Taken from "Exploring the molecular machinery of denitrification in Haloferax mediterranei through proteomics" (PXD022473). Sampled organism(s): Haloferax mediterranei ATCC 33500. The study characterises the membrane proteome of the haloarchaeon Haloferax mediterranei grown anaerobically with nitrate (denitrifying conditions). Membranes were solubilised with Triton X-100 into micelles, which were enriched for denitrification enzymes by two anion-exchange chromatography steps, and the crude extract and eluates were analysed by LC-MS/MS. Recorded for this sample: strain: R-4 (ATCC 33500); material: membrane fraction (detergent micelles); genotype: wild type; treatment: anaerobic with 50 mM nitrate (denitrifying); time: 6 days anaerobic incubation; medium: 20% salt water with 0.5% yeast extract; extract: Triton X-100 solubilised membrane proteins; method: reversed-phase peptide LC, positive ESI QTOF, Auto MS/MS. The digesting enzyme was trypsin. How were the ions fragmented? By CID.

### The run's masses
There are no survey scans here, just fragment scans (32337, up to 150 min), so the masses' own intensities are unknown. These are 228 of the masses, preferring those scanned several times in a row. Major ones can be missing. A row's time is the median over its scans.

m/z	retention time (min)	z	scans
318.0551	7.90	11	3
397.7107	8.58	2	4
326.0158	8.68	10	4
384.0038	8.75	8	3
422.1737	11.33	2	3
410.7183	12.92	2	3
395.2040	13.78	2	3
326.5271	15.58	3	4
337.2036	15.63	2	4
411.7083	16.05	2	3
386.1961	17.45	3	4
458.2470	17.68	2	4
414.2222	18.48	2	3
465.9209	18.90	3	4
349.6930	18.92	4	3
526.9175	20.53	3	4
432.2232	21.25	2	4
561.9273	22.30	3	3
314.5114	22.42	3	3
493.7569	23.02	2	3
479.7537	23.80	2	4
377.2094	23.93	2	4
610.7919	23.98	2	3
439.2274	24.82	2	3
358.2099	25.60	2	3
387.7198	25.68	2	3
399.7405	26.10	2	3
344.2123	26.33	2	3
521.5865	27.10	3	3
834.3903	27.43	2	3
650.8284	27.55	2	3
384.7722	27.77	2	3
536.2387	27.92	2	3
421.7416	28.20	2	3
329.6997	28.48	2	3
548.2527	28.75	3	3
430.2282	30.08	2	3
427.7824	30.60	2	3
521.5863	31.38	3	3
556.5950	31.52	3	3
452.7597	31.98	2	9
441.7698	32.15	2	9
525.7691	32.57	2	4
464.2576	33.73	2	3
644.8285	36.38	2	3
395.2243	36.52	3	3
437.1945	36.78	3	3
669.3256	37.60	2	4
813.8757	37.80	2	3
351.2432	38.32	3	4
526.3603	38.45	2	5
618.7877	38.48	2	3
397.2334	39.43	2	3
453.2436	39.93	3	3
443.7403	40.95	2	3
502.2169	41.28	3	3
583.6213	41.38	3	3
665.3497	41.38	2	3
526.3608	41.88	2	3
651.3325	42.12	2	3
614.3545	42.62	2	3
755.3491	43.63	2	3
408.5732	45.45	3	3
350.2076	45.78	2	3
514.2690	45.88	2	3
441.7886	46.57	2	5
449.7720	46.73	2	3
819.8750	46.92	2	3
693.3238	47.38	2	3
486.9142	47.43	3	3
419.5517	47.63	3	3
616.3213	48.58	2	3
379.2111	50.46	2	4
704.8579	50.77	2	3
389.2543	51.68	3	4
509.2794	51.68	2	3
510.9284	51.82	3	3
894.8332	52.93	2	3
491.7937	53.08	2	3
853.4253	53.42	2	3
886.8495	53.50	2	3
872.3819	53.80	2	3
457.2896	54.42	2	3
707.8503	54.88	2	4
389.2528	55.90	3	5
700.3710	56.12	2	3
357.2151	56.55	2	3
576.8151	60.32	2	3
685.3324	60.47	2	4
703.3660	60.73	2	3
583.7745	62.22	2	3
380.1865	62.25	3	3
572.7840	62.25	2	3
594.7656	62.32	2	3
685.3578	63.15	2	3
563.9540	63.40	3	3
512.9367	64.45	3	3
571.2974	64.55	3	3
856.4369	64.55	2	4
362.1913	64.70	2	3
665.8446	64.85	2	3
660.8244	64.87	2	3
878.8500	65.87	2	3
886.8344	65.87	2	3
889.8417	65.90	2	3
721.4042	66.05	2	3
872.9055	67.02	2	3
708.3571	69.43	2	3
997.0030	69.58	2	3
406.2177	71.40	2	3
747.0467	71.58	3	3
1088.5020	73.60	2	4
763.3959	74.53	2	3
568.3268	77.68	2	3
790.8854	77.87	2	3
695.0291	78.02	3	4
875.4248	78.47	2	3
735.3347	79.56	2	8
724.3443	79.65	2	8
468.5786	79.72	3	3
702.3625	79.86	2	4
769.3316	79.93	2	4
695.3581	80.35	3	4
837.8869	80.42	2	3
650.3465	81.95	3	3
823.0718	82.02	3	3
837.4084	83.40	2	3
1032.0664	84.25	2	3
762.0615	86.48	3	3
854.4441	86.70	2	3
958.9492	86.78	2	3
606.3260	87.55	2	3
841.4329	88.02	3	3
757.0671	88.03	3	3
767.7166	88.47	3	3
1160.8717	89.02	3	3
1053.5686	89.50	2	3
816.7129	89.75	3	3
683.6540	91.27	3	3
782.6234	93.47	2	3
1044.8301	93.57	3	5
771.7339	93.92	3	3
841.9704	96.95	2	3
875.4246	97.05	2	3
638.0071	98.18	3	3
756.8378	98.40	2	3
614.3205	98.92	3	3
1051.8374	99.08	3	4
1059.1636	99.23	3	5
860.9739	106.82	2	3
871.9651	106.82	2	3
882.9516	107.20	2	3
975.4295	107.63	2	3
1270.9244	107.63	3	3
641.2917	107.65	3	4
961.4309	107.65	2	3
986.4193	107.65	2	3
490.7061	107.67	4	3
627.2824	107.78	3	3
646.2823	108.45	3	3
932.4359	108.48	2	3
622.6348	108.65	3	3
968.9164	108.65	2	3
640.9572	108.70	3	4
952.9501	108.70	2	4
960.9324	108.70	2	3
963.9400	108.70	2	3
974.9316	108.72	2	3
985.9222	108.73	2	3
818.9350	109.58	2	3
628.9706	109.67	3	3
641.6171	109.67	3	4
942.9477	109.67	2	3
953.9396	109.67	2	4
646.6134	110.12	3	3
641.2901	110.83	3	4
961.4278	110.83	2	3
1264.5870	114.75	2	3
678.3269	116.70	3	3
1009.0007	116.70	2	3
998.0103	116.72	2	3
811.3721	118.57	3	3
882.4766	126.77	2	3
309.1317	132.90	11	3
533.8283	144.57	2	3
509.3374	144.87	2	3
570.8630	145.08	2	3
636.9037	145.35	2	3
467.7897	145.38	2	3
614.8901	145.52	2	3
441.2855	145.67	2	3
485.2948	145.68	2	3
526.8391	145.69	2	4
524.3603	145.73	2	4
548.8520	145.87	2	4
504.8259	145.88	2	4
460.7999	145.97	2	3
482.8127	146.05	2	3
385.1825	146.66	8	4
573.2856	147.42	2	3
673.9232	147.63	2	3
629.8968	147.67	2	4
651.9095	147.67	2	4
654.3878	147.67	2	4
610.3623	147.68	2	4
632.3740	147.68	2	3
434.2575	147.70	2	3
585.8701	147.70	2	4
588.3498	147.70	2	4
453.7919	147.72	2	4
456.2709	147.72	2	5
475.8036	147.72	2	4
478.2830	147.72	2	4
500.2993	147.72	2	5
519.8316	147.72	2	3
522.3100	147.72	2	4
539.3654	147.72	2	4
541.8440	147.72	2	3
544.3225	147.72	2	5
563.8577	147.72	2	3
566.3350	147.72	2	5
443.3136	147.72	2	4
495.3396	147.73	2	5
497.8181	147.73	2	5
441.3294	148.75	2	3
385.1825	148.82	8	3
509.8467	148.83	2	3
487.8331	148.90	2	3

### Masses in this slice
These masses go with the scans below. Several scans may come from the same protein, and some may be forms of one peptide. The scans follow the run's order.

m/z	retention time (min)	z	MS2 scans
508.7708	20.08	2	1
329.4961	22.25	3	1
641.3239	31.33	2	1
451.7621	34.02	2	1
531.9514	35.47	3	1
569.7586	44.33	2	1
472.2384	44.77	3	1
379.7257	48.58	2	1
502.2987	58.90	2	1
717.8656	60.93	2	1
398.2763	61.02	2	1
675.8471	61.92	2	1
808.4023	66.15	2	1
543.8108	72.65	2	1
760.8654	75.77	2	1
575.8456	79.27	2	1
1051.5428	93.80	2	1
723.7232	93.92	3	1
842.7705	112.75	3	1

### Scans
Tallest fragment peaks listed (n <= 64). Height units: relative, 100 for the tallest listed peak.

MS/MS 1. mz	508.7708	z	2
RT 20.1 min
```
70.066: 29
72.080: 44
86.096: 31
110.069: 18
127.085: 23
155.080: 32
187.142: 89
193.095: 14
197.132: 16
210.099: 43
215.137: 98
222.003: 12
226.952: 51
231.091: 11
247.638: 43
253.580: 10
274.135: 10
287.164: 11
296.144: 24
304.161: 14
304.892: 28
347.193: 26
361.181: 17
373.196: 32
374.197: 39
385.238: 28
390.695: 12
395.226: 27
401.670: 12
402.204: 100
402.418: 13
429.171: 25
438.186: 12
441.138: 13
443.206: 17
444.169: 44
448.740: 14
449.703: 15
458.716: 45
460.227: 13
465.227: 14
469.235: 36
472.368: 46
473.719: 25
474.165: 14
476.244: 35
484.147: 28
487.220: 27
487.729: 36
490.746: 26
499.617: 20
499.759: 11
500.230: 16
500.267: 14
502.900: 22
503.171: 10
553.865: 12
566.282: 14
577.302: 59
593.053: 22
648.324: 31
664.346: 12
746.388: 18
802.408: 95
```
Fragment matches: 70.066 (immonium P); 86.096 (immonium L/I); 187.142 (a2); 197.132 (b2-H2O); 215.137 (b2); 373.196 (y7++); 476.244 (y4); 499.759 (precursor-H2O++); 500.267 (precursor-NH3++); 577.302 (y5); 648.324 (y6); 802.408 (y8)
Candidates:
1) LTGPATETAR [confident]

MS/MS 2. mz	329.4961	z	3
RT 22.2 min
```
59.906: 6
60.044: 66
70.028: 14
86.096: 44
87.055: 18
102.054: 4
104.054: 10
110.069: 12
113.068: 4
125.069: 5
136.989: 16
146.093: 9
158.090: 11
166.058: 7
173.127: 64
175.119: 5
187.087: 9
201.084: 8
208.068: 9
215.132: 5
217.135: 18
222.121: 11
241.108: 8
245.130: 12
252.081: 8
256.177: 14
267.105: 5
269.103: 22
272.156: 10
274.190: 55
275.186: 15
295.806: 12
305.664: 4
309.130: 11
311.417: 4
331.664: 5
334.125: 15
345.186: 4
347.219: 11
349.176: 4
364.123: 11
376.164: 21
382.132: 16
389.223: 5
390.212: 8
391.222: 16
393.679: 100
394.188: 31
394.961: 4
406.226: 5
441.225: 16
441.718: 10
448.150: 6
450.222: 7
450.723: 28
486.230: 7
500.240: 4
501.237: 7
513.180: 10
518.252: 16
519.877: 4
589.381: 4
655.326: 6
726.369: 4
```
Fragment matches: 60.044 (a1); 86.096 (immonium L/I); 102.054 (immonium E); 104.054 (immonium M); 110.069 (immonium H); 158.090 (y1-NH3); 173.127 (a2); 175.119 (y1); 217.135 (internal LM-CO); 245.130 (internal LM); 256.177 (y2-H2O); 274.190 (y2); 364.123 (internal HED-H2O); 382.132 (internal HED); 393.679 (y6++); 441.225 (y7-H2O++); 441.718 (y7-NH3++); 450.222 (y7++); 500.240 (y4-H2O); 501.237 (y4-NH3); 518.252 (y4); 655.326 (y5)
Candidates:
1) SLMHEDVR [confident]

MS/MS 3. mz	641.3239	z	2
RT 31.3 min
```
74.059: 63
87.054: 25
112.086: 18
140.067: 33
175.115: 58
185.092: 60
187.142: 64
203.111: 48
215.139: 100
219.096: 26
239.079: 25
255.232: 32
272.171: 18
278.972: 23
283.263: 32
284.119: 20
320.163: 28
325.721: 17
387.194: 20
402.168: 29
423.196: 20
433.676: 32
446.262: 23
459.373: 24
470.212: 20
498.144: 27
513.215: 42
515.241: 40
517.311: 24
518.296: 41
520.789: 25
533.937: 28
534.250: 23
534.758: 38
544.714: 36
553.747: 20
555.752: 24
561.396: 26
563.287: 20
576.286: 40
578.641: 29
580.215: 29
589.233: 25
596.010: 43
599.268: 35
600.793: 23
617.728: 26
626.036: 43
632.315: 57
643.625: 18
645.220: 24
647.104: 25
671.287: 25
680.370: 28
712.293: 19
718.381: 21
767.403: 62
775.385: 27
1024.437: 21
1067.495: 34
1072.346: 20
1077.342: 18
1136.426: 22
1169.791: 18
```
Fragment matches: 74.059 (immonium T); 87.054 (immonium N); 112.086 (immonium R-NH3); 187.142 (a2); 215.139 (b2); 515.241 (b5); 517.311 (y5); 534.250 (y10++); 632.315 (precursor-H2O++); 680.370 (y6); 767.403 (y7); 1067.495 (y10)
Candidates:
1) LTGNESYATVAR [fairly confident]

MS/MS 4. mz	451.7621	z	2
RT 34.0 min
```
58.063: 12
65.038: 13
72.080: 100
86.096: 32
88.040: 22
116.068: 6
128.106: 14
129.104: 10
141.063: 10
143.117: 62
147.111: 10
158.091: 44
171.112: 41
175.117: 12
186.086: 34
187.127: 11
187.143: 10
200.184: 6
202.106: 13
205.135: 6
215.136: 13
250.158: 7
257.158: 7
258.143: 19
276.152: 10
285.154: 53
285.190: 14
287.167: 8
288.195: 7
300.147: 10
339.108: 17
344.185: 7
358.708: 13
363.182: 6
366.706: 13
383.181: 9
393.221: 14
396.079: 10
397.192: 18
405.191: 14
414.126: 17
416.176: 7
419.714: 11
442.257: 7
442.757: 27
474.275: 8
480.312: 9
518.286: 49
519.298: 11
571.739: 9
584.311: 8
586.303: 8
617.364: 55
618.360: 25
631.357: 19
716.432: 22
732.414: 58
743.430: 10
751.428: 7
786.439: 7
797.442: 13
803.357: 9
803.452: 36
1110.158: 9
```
Fragment matches: 72.080 (immonium V); 86.096 (immonium L/I); 143.117 (a2); 147.111 (y1); 171.112 (b2); 187.143 (internal TL-CO); 215.136 (internal TL); 258.143 (y2-H2O); 276.152 (y2); 366.706 (y6++); 393.221 (y7-H2O++); 405.191 (y3); 442.757 (precursor-H2O++); 480.312 (b5-H2O); 518.286 (y4); 631.357 (y5); 732.414 (y6); 786.439 (y7-NH3); 803.452 (y7)
Candidates:
1) VATLIEEK [confident]

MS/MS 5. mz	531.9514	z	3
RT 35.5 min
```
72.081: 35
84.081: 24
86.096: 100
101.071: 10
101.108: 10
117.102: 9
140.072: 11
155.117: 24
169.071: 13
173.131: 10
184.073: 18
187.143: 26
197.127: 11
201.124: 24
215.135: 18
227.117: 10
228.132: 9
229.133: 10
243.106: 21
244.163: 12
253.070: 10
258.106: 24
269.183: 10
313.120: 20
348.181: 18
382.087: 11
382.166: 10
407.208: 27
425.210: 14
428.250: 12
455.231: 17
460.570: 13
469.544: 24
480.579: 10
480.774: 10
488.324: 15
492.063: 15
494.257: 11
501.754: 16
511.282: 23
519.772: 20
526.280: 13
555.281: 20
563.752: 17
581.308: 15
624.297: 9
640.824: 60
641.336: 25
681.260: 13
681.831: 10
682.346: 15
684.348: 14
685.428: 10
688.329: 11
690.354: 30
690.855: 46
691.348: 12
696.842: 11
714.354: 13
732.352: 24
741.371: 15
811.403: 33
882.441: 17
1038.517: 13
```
Fragment matches: 72.081 (immonium V); 86.096 (immonium L/I); 187.143 (a2); 197.127 (b2-H2O); 215.135 (b2); 228.132 (internal AGV); 428.250 (b4); 460.570 (y14+++); 494.257 (y15+++); 519.772 (y10++); 526.280 (precursor-NH3+++); 555.281 (y11++); 640.824 (y13++); 681.831 (y14-NH3++); 690.354 (y14++); 690.855 (y14++ isotope); 714.354 (y6); 732.352 (y15-NH3++); 811.403 (y7); 882.441 (y8); 1038.517 (y10)
Candidates:
1) ITVNGAGVAPHSESVR [confident]

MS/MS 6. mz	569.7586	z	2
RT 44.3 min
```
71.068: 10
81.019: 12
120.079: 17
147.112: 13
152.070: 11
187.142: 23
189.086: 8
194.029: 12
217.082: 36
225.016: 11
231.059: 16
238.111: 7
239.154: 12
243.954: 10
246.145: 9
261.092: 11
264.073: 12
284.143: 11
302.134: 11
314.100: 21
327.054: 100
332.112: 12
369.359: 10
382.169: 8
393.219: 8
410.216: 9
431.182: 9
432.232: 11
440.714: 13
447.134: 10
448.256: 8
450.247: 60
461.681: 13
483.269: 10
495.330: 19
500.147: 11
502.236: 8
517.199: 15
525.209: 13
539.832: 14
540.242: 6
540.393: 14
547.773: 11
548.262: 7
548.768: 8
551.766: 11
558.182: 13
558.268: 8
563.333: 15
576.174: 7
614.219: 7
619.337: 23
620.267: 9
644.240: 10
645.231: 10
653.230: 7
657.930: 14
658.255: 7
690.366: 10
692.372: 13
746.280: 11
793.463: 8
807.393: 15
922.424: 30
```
Fragment matches: 120.079 (immonium F); 189.086 (a2); 217.082 (b2); 314.100 (b3-H2O); 332.112 (b3); 393.219 (y3); 432.232 (y4-H2O); 447.134 (b4); 450.247 (y4); 563.333 (y5); 576.174 (b5); 692.372 (y6); 746.280 (b7); 807.393 (y7); 922.424 (y8)
Candidates:
1) DTDDEIGAFR [fairly confident]

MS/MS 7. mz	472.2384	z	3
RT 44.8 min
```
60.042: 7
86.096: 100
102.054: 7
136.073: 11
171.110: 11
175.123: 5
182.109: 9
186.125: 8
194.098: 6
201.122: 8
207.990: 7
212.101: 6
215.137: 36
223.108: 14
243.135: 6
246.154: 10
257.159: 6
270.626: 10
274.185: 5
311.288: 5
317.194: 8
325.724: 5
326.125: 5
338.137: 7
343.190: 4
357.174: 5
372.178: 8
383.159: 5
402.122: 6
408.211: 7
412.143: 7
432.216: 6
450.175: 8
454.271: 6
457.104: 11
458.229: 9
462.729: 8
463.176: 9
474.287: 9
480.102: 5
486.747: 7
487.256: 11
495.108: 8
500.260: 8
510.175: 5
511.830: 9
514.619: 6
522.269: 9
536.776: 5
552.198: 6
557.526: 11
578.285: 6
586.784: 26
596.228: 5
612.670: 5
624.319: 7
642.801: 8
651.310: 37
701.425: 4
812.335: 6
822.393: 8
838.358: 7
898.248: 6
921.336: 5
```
Fragment matches: 86.096 (immonium L/I); 102.054 (immonium E); 215.137 (a2); 243.135 (b2); 246.154 (y2); 317.194 (y3); 372.178 (b3); 486.747 (y8++); 522.269 (y9++); 578.285 (y10-NH3++); 586.784 (y10++); 642.801 (y11-NH3++); 651.310 (y11++); 838.358 (b7)
Candidates:
1) LEEAHEELFAAR [confident]

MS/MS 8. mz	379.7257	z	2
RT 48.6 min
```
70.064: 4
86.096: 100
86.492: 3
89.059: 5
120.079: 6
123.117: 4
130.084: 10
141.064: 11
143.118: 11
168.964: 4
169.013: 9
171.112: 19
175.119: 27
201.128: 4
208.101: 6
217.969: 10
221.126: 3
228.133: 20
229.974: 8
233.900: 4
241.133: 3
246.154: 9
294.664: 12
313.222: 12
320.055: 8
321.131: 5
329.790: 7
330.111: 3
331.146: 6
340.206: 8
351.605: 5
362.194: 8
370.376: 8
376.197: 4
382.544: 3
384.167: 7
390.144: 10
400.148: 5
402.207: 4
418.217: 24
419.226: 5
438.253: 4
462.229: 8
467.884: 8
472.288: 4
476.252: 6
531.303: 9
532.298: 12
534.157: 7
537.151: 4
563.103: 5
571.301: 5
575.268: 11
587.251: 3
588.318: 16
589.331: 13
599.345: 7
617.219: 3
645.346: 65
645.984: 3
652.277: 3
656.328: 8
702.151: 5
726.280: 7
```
Fragment matches: nothing assigned
Candidates: no peptide assigned

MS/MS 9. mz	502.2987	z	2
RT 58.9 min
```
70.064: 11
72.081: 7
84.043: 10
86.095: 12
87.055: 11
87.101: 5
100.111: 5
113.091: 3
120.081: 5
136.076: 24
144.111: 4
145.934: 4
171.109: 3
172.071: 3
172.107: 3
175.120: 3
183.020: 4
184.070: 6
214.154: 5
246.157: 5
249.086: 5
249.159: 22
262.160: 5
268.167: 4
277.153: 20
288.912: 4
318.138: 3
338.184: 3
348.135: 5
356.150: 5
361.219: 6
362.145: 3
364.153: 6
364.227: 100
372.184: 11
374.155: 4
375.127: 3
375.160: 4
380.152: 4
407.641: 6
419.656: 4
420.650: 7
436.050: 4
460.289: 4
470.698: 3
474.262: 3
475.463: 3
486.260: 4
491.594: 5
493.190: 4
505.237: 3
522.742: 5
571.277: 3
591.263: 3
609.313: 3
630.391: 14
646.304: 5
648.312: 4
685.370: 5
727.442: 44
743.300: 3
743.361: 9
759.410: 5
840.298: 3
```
Fragment matches: 70.064 (immonium P); 72.081 (immonium V); 86.095 (immonium L/I); 136.076 (immonium Y); 175.120 (y1); 249.159 (a2); 268.167 (internal LPG); 277.153 (b2); 361.219 (y3); 364.227 (y7++); 460.289 (y4); 630.391 (y6); 727.442 (y7)
Candidates:
1) YLPGLVVSR [fairly confident]

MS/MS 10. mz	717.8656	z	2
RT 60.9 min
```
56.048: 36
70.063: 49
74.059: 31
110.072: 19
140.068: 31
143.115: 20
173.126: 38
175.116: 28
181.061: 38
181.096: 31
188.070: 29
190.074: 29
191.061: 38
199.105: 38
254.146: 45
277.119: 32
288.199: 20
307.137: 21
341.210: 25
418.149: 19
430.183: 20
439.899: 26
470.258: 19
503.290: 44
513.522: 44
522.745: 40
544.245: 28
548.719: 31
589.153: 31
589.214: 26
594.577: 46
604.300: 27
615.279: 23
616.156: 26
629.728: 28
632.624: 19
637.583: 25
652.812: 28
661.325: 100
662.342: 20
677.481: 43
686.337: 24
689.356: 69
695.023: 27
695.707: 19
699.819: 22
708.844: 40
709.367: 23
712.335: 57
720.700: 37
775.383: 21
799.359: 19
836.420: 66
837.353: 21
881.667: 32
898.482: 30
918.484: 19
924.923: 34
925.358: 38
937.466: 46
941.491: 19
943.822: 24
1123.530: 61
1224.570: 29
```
Fragment matches: 70.063 (immonium P); 74.059 (immonium T); 175.116 (y1); 503.290 (y4); 652.812 (y12-NH3++); 661.325 (y12++); 689.356 (y6); 708.844 (precursor-H2O++); 836.420 (y7); 937.466 (y8); 1123.530 (y10); 1224.570 (y11)
Candidates:
1) LPTGETFADITNR [confident]

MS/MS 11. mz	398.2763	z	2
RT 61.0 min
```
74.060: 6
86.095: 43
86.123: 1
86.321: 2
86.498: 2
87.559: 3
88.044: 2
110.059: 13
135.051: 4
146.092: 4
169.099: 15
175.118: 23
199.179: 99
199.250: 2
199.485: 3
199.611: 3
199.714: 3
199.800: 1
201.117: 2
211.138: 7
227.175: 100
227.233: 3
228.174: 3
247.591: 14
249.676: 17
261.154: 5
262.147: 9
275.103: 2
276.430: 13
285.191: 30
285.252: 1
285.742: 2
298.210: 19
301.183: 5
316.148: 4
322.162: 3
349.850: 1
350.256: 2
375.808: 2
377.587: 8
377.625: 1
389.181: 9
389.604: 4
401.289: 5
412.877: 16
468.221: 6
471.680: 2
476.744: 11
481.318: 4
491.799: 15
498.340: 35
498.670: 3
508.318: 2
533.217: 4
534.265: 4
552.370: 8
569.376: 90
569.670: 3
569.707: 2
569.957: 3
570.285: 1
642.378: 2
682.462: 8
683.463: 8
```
Fragment matches: 86.095 (immonium L/I); 169.099 (internal AP); 175.118 (y1); 199.179 (a2); 227.175 (b2); 249.676 (y4++); 285.191 (y5++); 298.210 (b3); 401.289 (y3); 481.318 (y4-NH3); 498.340 (y4); 569.376 (y5); 682.462 (y6)
Candidates:
1) LIAPLIR [tentative]

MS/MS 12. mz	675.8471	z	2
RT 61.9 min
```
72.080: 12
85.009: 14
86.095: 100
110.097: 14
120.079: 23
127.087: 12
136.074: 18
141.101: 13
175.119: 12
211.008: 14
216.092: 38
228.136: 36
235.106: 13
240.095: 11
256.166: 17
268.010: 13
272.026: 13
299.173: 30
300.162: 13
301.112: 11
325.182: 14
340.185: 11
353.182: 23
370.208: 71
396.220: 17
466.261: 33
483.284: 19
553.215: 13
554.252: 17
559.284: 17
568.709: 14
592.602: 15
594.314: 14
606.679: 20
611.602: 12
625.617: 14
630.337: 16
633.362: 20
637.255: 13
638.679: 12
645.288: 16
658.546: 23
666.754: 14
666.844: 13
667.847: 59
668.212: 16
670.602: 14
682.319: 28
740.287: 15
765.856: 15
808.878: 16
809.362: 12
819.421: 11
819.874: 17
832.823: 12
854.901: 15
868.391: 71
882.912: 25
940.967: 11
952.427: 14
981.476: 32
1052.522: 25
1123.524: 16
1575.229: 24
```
Fragment matches: 86.095 (immonium L/I); 136.074 (immonium Y); 175.119 (y1); 228.136 (b2); 256.166 (internal AAL); 299.173 (b3); 353.182 (b4-NH3); 370.208 (b4); 466.261 (b5-NH3); 483.284 (b5); 554.252 (y4); 666.844 (precursor-H2O++); 682.319 (y5); 868.391 (y6); 981.476 (y7); 1052.522 (y8)
Candidates:
1) LNAALWQYSER [confident]

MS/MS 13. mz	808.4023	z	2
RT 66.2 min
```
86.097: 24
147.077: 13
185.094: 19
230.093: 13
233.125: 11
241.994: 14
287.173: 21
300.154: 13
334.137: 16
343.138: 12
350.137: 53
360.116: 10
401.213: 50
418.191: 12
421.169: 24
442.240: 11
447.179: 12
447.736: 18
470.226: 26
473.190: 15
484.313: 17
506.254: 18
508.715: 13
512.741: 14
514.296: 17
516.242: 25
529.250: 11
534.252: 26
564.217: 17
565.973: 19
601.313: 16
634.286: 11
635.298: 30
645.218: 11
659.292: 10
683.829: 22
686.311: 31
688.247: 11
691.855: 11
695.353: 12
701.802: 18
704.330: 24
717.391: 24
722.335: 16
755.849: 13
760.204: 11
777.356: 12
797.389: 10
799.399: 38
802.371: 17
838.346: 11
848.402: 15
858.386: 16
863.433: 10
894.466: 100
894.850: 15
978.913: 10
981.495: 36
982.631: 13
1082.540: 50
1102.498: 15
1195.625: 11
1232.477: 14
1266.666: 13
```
Fragment matches: 86.097 (immonium L/I); 300.154 (internal DAL); 334.137 (internal FDA); 350.137 (b3); 401.213 (y3); 421.169 (b4); 447.736 (y8++); 514.296 (y4); 516.242 (b5-H2O); 534.252 (b5); 635.298 (b6); 704.330 (b7-H2O); 722.335 (b7); 799.399 (precursor-H2O++); 894.466 (y8); 981.495 (y9); 1082.540 (y10); 1102.498 (b11); 1195.625 (y11); 1266.666 (y12)
Candidates:
1) SFDALTSPPADLPER [confident]

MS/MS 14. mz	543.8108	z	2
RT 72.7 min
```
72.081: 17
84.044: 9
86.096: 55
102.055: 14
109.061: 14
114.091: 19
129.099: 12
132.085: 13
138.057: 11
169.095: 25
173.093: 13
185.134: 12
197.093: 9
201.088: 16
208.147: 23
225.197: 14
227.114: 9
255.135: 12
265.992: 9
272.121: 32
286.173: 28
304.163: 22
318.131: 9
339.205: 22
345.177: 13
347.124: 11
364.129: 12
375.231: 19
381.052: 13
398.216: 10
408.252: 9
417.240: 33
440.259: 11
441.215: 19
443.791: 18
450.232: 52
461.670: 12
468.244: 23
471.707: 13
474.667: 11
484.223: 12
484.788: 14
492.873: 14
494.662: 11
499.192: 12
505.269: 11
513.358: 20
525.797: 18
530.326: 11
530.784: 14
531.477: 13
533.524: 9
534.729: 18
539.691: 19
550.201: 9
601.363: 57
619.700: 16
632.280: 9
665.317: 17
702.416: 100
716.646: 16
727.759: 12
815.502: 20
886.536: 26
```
Fragment matches: 84.044 (immonium E-H2O); 86.096 (immonium L/I); 102.055 (a1); 173.093 (a2); 201.088 (b2); 272.121 (b3); 304.163 (y2); 408.252 (y7++); 417.240 (y3); 468.244 (b5-H2O); 530.326 (y4); 601.363 (y5); 702.416 (y6); 815.502 (y7); 886.536 (y8)
Candidates:
1) EAALTALLER [confident]

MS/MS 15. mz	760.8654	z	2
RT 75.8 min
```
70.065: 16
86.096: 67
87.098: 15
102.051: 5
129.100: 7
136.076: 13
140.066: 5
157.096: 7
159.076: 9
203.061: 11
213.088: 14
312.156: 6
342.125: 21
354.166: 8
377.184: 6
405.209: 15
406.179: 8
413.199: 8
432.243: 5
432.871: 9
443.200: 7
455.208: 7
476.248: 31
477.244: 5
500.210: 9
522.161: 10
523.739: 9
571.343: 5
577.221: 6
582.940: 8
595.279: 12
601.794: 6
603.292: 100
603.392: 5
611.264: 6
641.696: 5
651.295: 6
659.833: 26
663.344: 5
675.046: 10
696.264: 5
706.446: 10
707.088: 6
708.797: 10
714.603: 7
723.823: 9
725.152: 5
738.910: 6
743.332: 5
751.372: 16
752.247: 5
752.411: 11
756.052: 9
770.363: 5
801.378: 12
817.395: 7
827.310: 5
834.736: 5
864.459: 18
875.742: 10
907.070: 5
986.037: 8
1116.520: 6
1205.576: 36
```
Fragment matches: 70.065 (immonium P); 86.096 (immonium L/I); 87.098 (immonium L/I isotope); 213.088 (internal PD); 405.209 (y3); 413.199 (b4); 476.248 (y4); 603.292 (y10++); 659.833 (y11++); 751.372 (y6); 770.363 (b7); 864.459 (y7); 1116.520 (b10); 1205.576 (y10)
Candidates:
1) SDLPDELFQATER [confident]

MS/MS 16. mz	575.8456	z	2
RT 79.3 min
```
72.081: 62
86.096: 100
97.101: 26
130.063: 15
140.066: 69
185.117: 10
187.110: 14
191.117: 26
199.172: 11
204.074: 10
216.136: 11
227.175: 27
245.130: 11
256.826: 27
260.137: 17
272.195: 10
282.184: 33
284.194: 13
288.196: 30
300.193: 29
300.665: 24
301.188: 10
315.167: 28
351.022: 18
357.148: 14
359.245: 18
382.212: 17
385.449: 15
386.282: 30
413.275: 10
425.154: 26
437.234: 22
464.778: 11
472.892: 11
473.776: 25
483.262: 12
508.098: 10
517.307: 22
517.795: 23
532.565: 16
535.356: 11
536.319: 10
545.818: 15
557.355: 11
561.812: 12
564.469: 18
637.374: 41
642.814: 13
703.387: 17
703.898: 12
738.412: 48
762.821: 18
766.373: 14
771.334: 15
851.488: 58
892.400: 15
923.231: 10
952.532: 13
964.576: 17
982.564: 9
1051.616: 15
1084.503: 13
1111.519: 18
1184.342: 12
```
Fragment matches: 72.081 (immonium V); 86.096 (immonium L/I); 187.110 (b2); 272.195 (a3); 282.184 (b3-H2O); 300.193 (b3); 413.275 (b4); 517.307 (y9-H2O++); 517.795 (y9-NH3++); 536.319 (y4); 637.374 (y5); 738.412 (y6); 851.488 (y7); 964.576 (y8); 1051.616 (y9)
Candidates:
1) VSIITTTFLR [confident]

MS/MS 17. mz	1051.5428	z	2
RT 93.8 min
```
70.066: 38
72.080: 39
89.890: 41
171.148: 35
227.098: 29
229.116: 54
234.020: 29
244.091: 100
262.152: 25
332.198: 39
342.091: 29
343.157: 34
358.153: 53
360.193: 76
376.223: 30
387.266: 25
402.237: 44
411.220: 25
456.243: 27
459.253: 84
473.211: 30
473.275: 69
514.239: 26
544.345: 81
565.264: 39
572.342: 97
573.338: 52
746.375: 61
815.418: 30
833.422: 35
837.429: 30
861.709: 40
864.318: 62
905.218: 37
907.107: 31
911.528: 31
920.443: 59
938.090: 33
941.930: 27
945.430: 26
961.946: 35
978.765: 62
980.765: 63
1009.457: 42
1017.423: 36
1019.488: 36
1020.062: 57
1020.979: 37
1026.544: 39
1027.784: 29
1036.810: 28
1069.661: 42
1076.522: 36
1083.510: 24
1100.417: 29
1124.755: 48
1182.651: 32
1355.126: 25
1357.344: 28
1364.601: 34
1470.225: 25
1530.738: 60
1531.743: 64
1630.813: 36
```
Fragment matches: 70.066 (immonium P); 72.080 (immonium V); 473.275 (b4); 544.345 (a5); 572.342 (b5); 815.418 (y14++); 911.528 (b8); 920.443 (y7); 1026.544 (b9); 1076.522 (y9); 1182.651 (b11); 1530.738 (y13); 1531.743 (y13 isotope)
Candidates:
1) LPYVVPELDGVPLYENER [fairly confident]

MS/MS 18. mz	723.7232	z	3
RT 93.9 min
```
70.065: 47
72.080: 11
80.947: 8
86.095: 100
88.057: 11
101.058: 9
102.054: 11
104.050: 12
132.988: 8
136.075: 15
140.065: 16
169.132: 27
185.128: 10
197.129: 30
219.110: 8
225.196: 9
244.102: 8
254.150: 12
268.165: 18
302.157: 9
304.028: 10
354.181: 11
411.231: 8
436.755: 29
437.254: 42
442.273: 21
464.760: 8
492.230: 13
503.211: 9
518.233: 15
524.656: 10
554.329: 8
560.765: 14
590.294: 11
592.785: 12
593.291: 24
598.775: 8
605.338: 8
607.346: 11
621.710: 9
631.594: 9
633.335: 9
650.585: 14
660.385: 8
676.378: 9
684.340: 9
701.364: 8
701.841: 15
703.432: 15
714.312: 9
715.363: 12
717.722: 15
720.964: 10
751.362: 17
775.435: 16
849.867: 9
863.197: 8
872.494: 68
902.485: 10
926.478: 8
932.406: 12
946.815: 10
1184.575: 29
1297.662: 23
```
Fragment matches: 70.065 (immonium P); 72.080 (immonium V); 86.095 (immonium L/I); 102.054 (immonium E); 136.075 (immonium Y); 169.132 (internal PV-CO); 185.128 (b2); 197.129 (internal PV); 268.165 (internal PVA); 436.755 (y8++); 442.273 (y4); 592.785 (b10++); 605.338 (y5); 676.378 (y6); 717.722 (precursor-H2O+++); 775.435 (y7); 872.494 (y8); 926.478 (b8); 1184.575 (b10); 1297.662 (b11)
Candidates:
1) ALDRLEDLEEIPVAYGLPR [fairly confident]

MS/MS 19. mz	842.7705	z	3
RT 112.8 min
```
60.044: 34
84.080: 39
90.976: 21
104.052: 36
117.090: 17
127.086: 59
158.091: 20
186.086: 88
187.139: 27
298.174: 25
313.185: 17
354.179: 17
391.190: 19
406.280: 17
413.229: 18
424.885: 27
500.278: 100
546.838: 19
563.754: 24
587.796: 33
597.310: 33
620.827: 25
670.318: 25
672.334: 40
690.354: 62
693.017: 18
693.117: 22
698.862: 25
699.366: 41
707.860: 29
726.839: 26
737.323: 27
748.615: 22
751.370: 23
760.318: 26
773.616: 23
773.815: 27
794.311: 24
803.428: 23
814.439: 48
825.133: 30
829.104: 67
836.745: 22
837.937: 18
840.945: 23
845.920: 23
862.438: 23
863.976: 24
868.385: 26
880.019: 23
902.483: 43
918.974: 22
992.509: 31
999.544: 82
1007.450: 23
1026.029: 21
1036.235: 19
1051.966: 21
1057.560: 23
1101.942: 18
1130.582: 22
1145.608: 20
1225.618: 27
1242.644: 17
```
Fragment matches: nothing assigned
Candidates: no confident match

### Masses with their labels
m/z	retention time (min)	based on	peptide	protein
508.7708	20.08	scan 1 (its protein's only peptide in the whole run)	LTGPATETAR	DUF7965 domain-containing protein (I3R4S8) (rests on one peptide)
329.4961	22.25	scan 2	SLMHEDVR	ptsA
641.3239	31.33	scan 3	LTGNESYATVAR	Thioredoxin domain protein (I3R5E4)
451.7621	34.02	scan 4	VATLIEEK	Uncharacterized protein (I3R973)
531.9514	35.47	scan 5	ITVNGAGVAPHSESVR	Uncharacterized protein (I3R6B7)
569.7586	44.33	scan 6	DTDDEIGAFR	Uncharacterized protein (I3R6B7)
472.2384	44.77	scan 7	LEEAHEELFAAR	Thioredoxin domain protein (I3R5E4)
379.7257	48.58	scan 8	unassigned	-
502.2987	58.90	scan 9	YLPGLVVSR	Thioredoxin domain protein (I3R5E4)
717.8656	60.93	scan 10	LPTGETFADITNR	Uncharacterized protein (I3R6B7)
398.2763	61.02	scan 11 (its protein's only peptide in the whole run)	LIAPLIR (uncertain)	Aspartate kinase (I3R718), if the peptide is right (rests on one peptide)
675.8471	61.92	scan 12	LNAALWQYSER	Uncharacterized protein (I3R973)
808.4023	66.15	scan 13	SFDALTSPPADLPER	Uncharacterized protein (I3R6B7)
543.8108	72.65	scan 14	EAALTALLER	ptsA
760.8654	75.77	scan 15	SDLPDELFQATER	Uncharacterized protein (I3R6B7)
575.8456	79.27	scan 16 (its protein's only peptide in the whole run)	VSIITTTFLR	dppB (rests on one peptide)
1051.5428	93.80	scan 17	LPYVVPELDGVPLYENER	Uncharacterized protein (I3R6B7)
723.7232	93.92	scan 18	ALDRLEDLEEIPVAYGLPR	Uncharacterized protein (I3R6B7)
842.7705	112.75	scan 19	unassigned	-

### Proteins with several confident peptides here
- Scans 2 and 14: 2 peptides of PTS fructose transporter subunit IIA (ptsA, I3R4V9). These scans cover residues 45-54 and 126-133 of its 154 residues.
- Scans 3, 7 and 9: 3 peptides of Thioredoxin domain protein (HFX_1748, I3R5E4). These scans cover residues 292-303, 398-409 and 631-639 of its 703 residues.
- Scans 4 and 12: 2 peptides of Uncharacterized protein (HFX_4092, I3R973). These scans cover residues 114-132 of its 142 residues.
- Scans 5, 6, 10, 13, 15, 17 and 18: 7 peptides of Uncharacterized protein (HFX_2086, I3R6B7). These scans cover residues 215-246, 252-269, 287-301, 464-479, 556-565 and 702-714 of its 732 residues.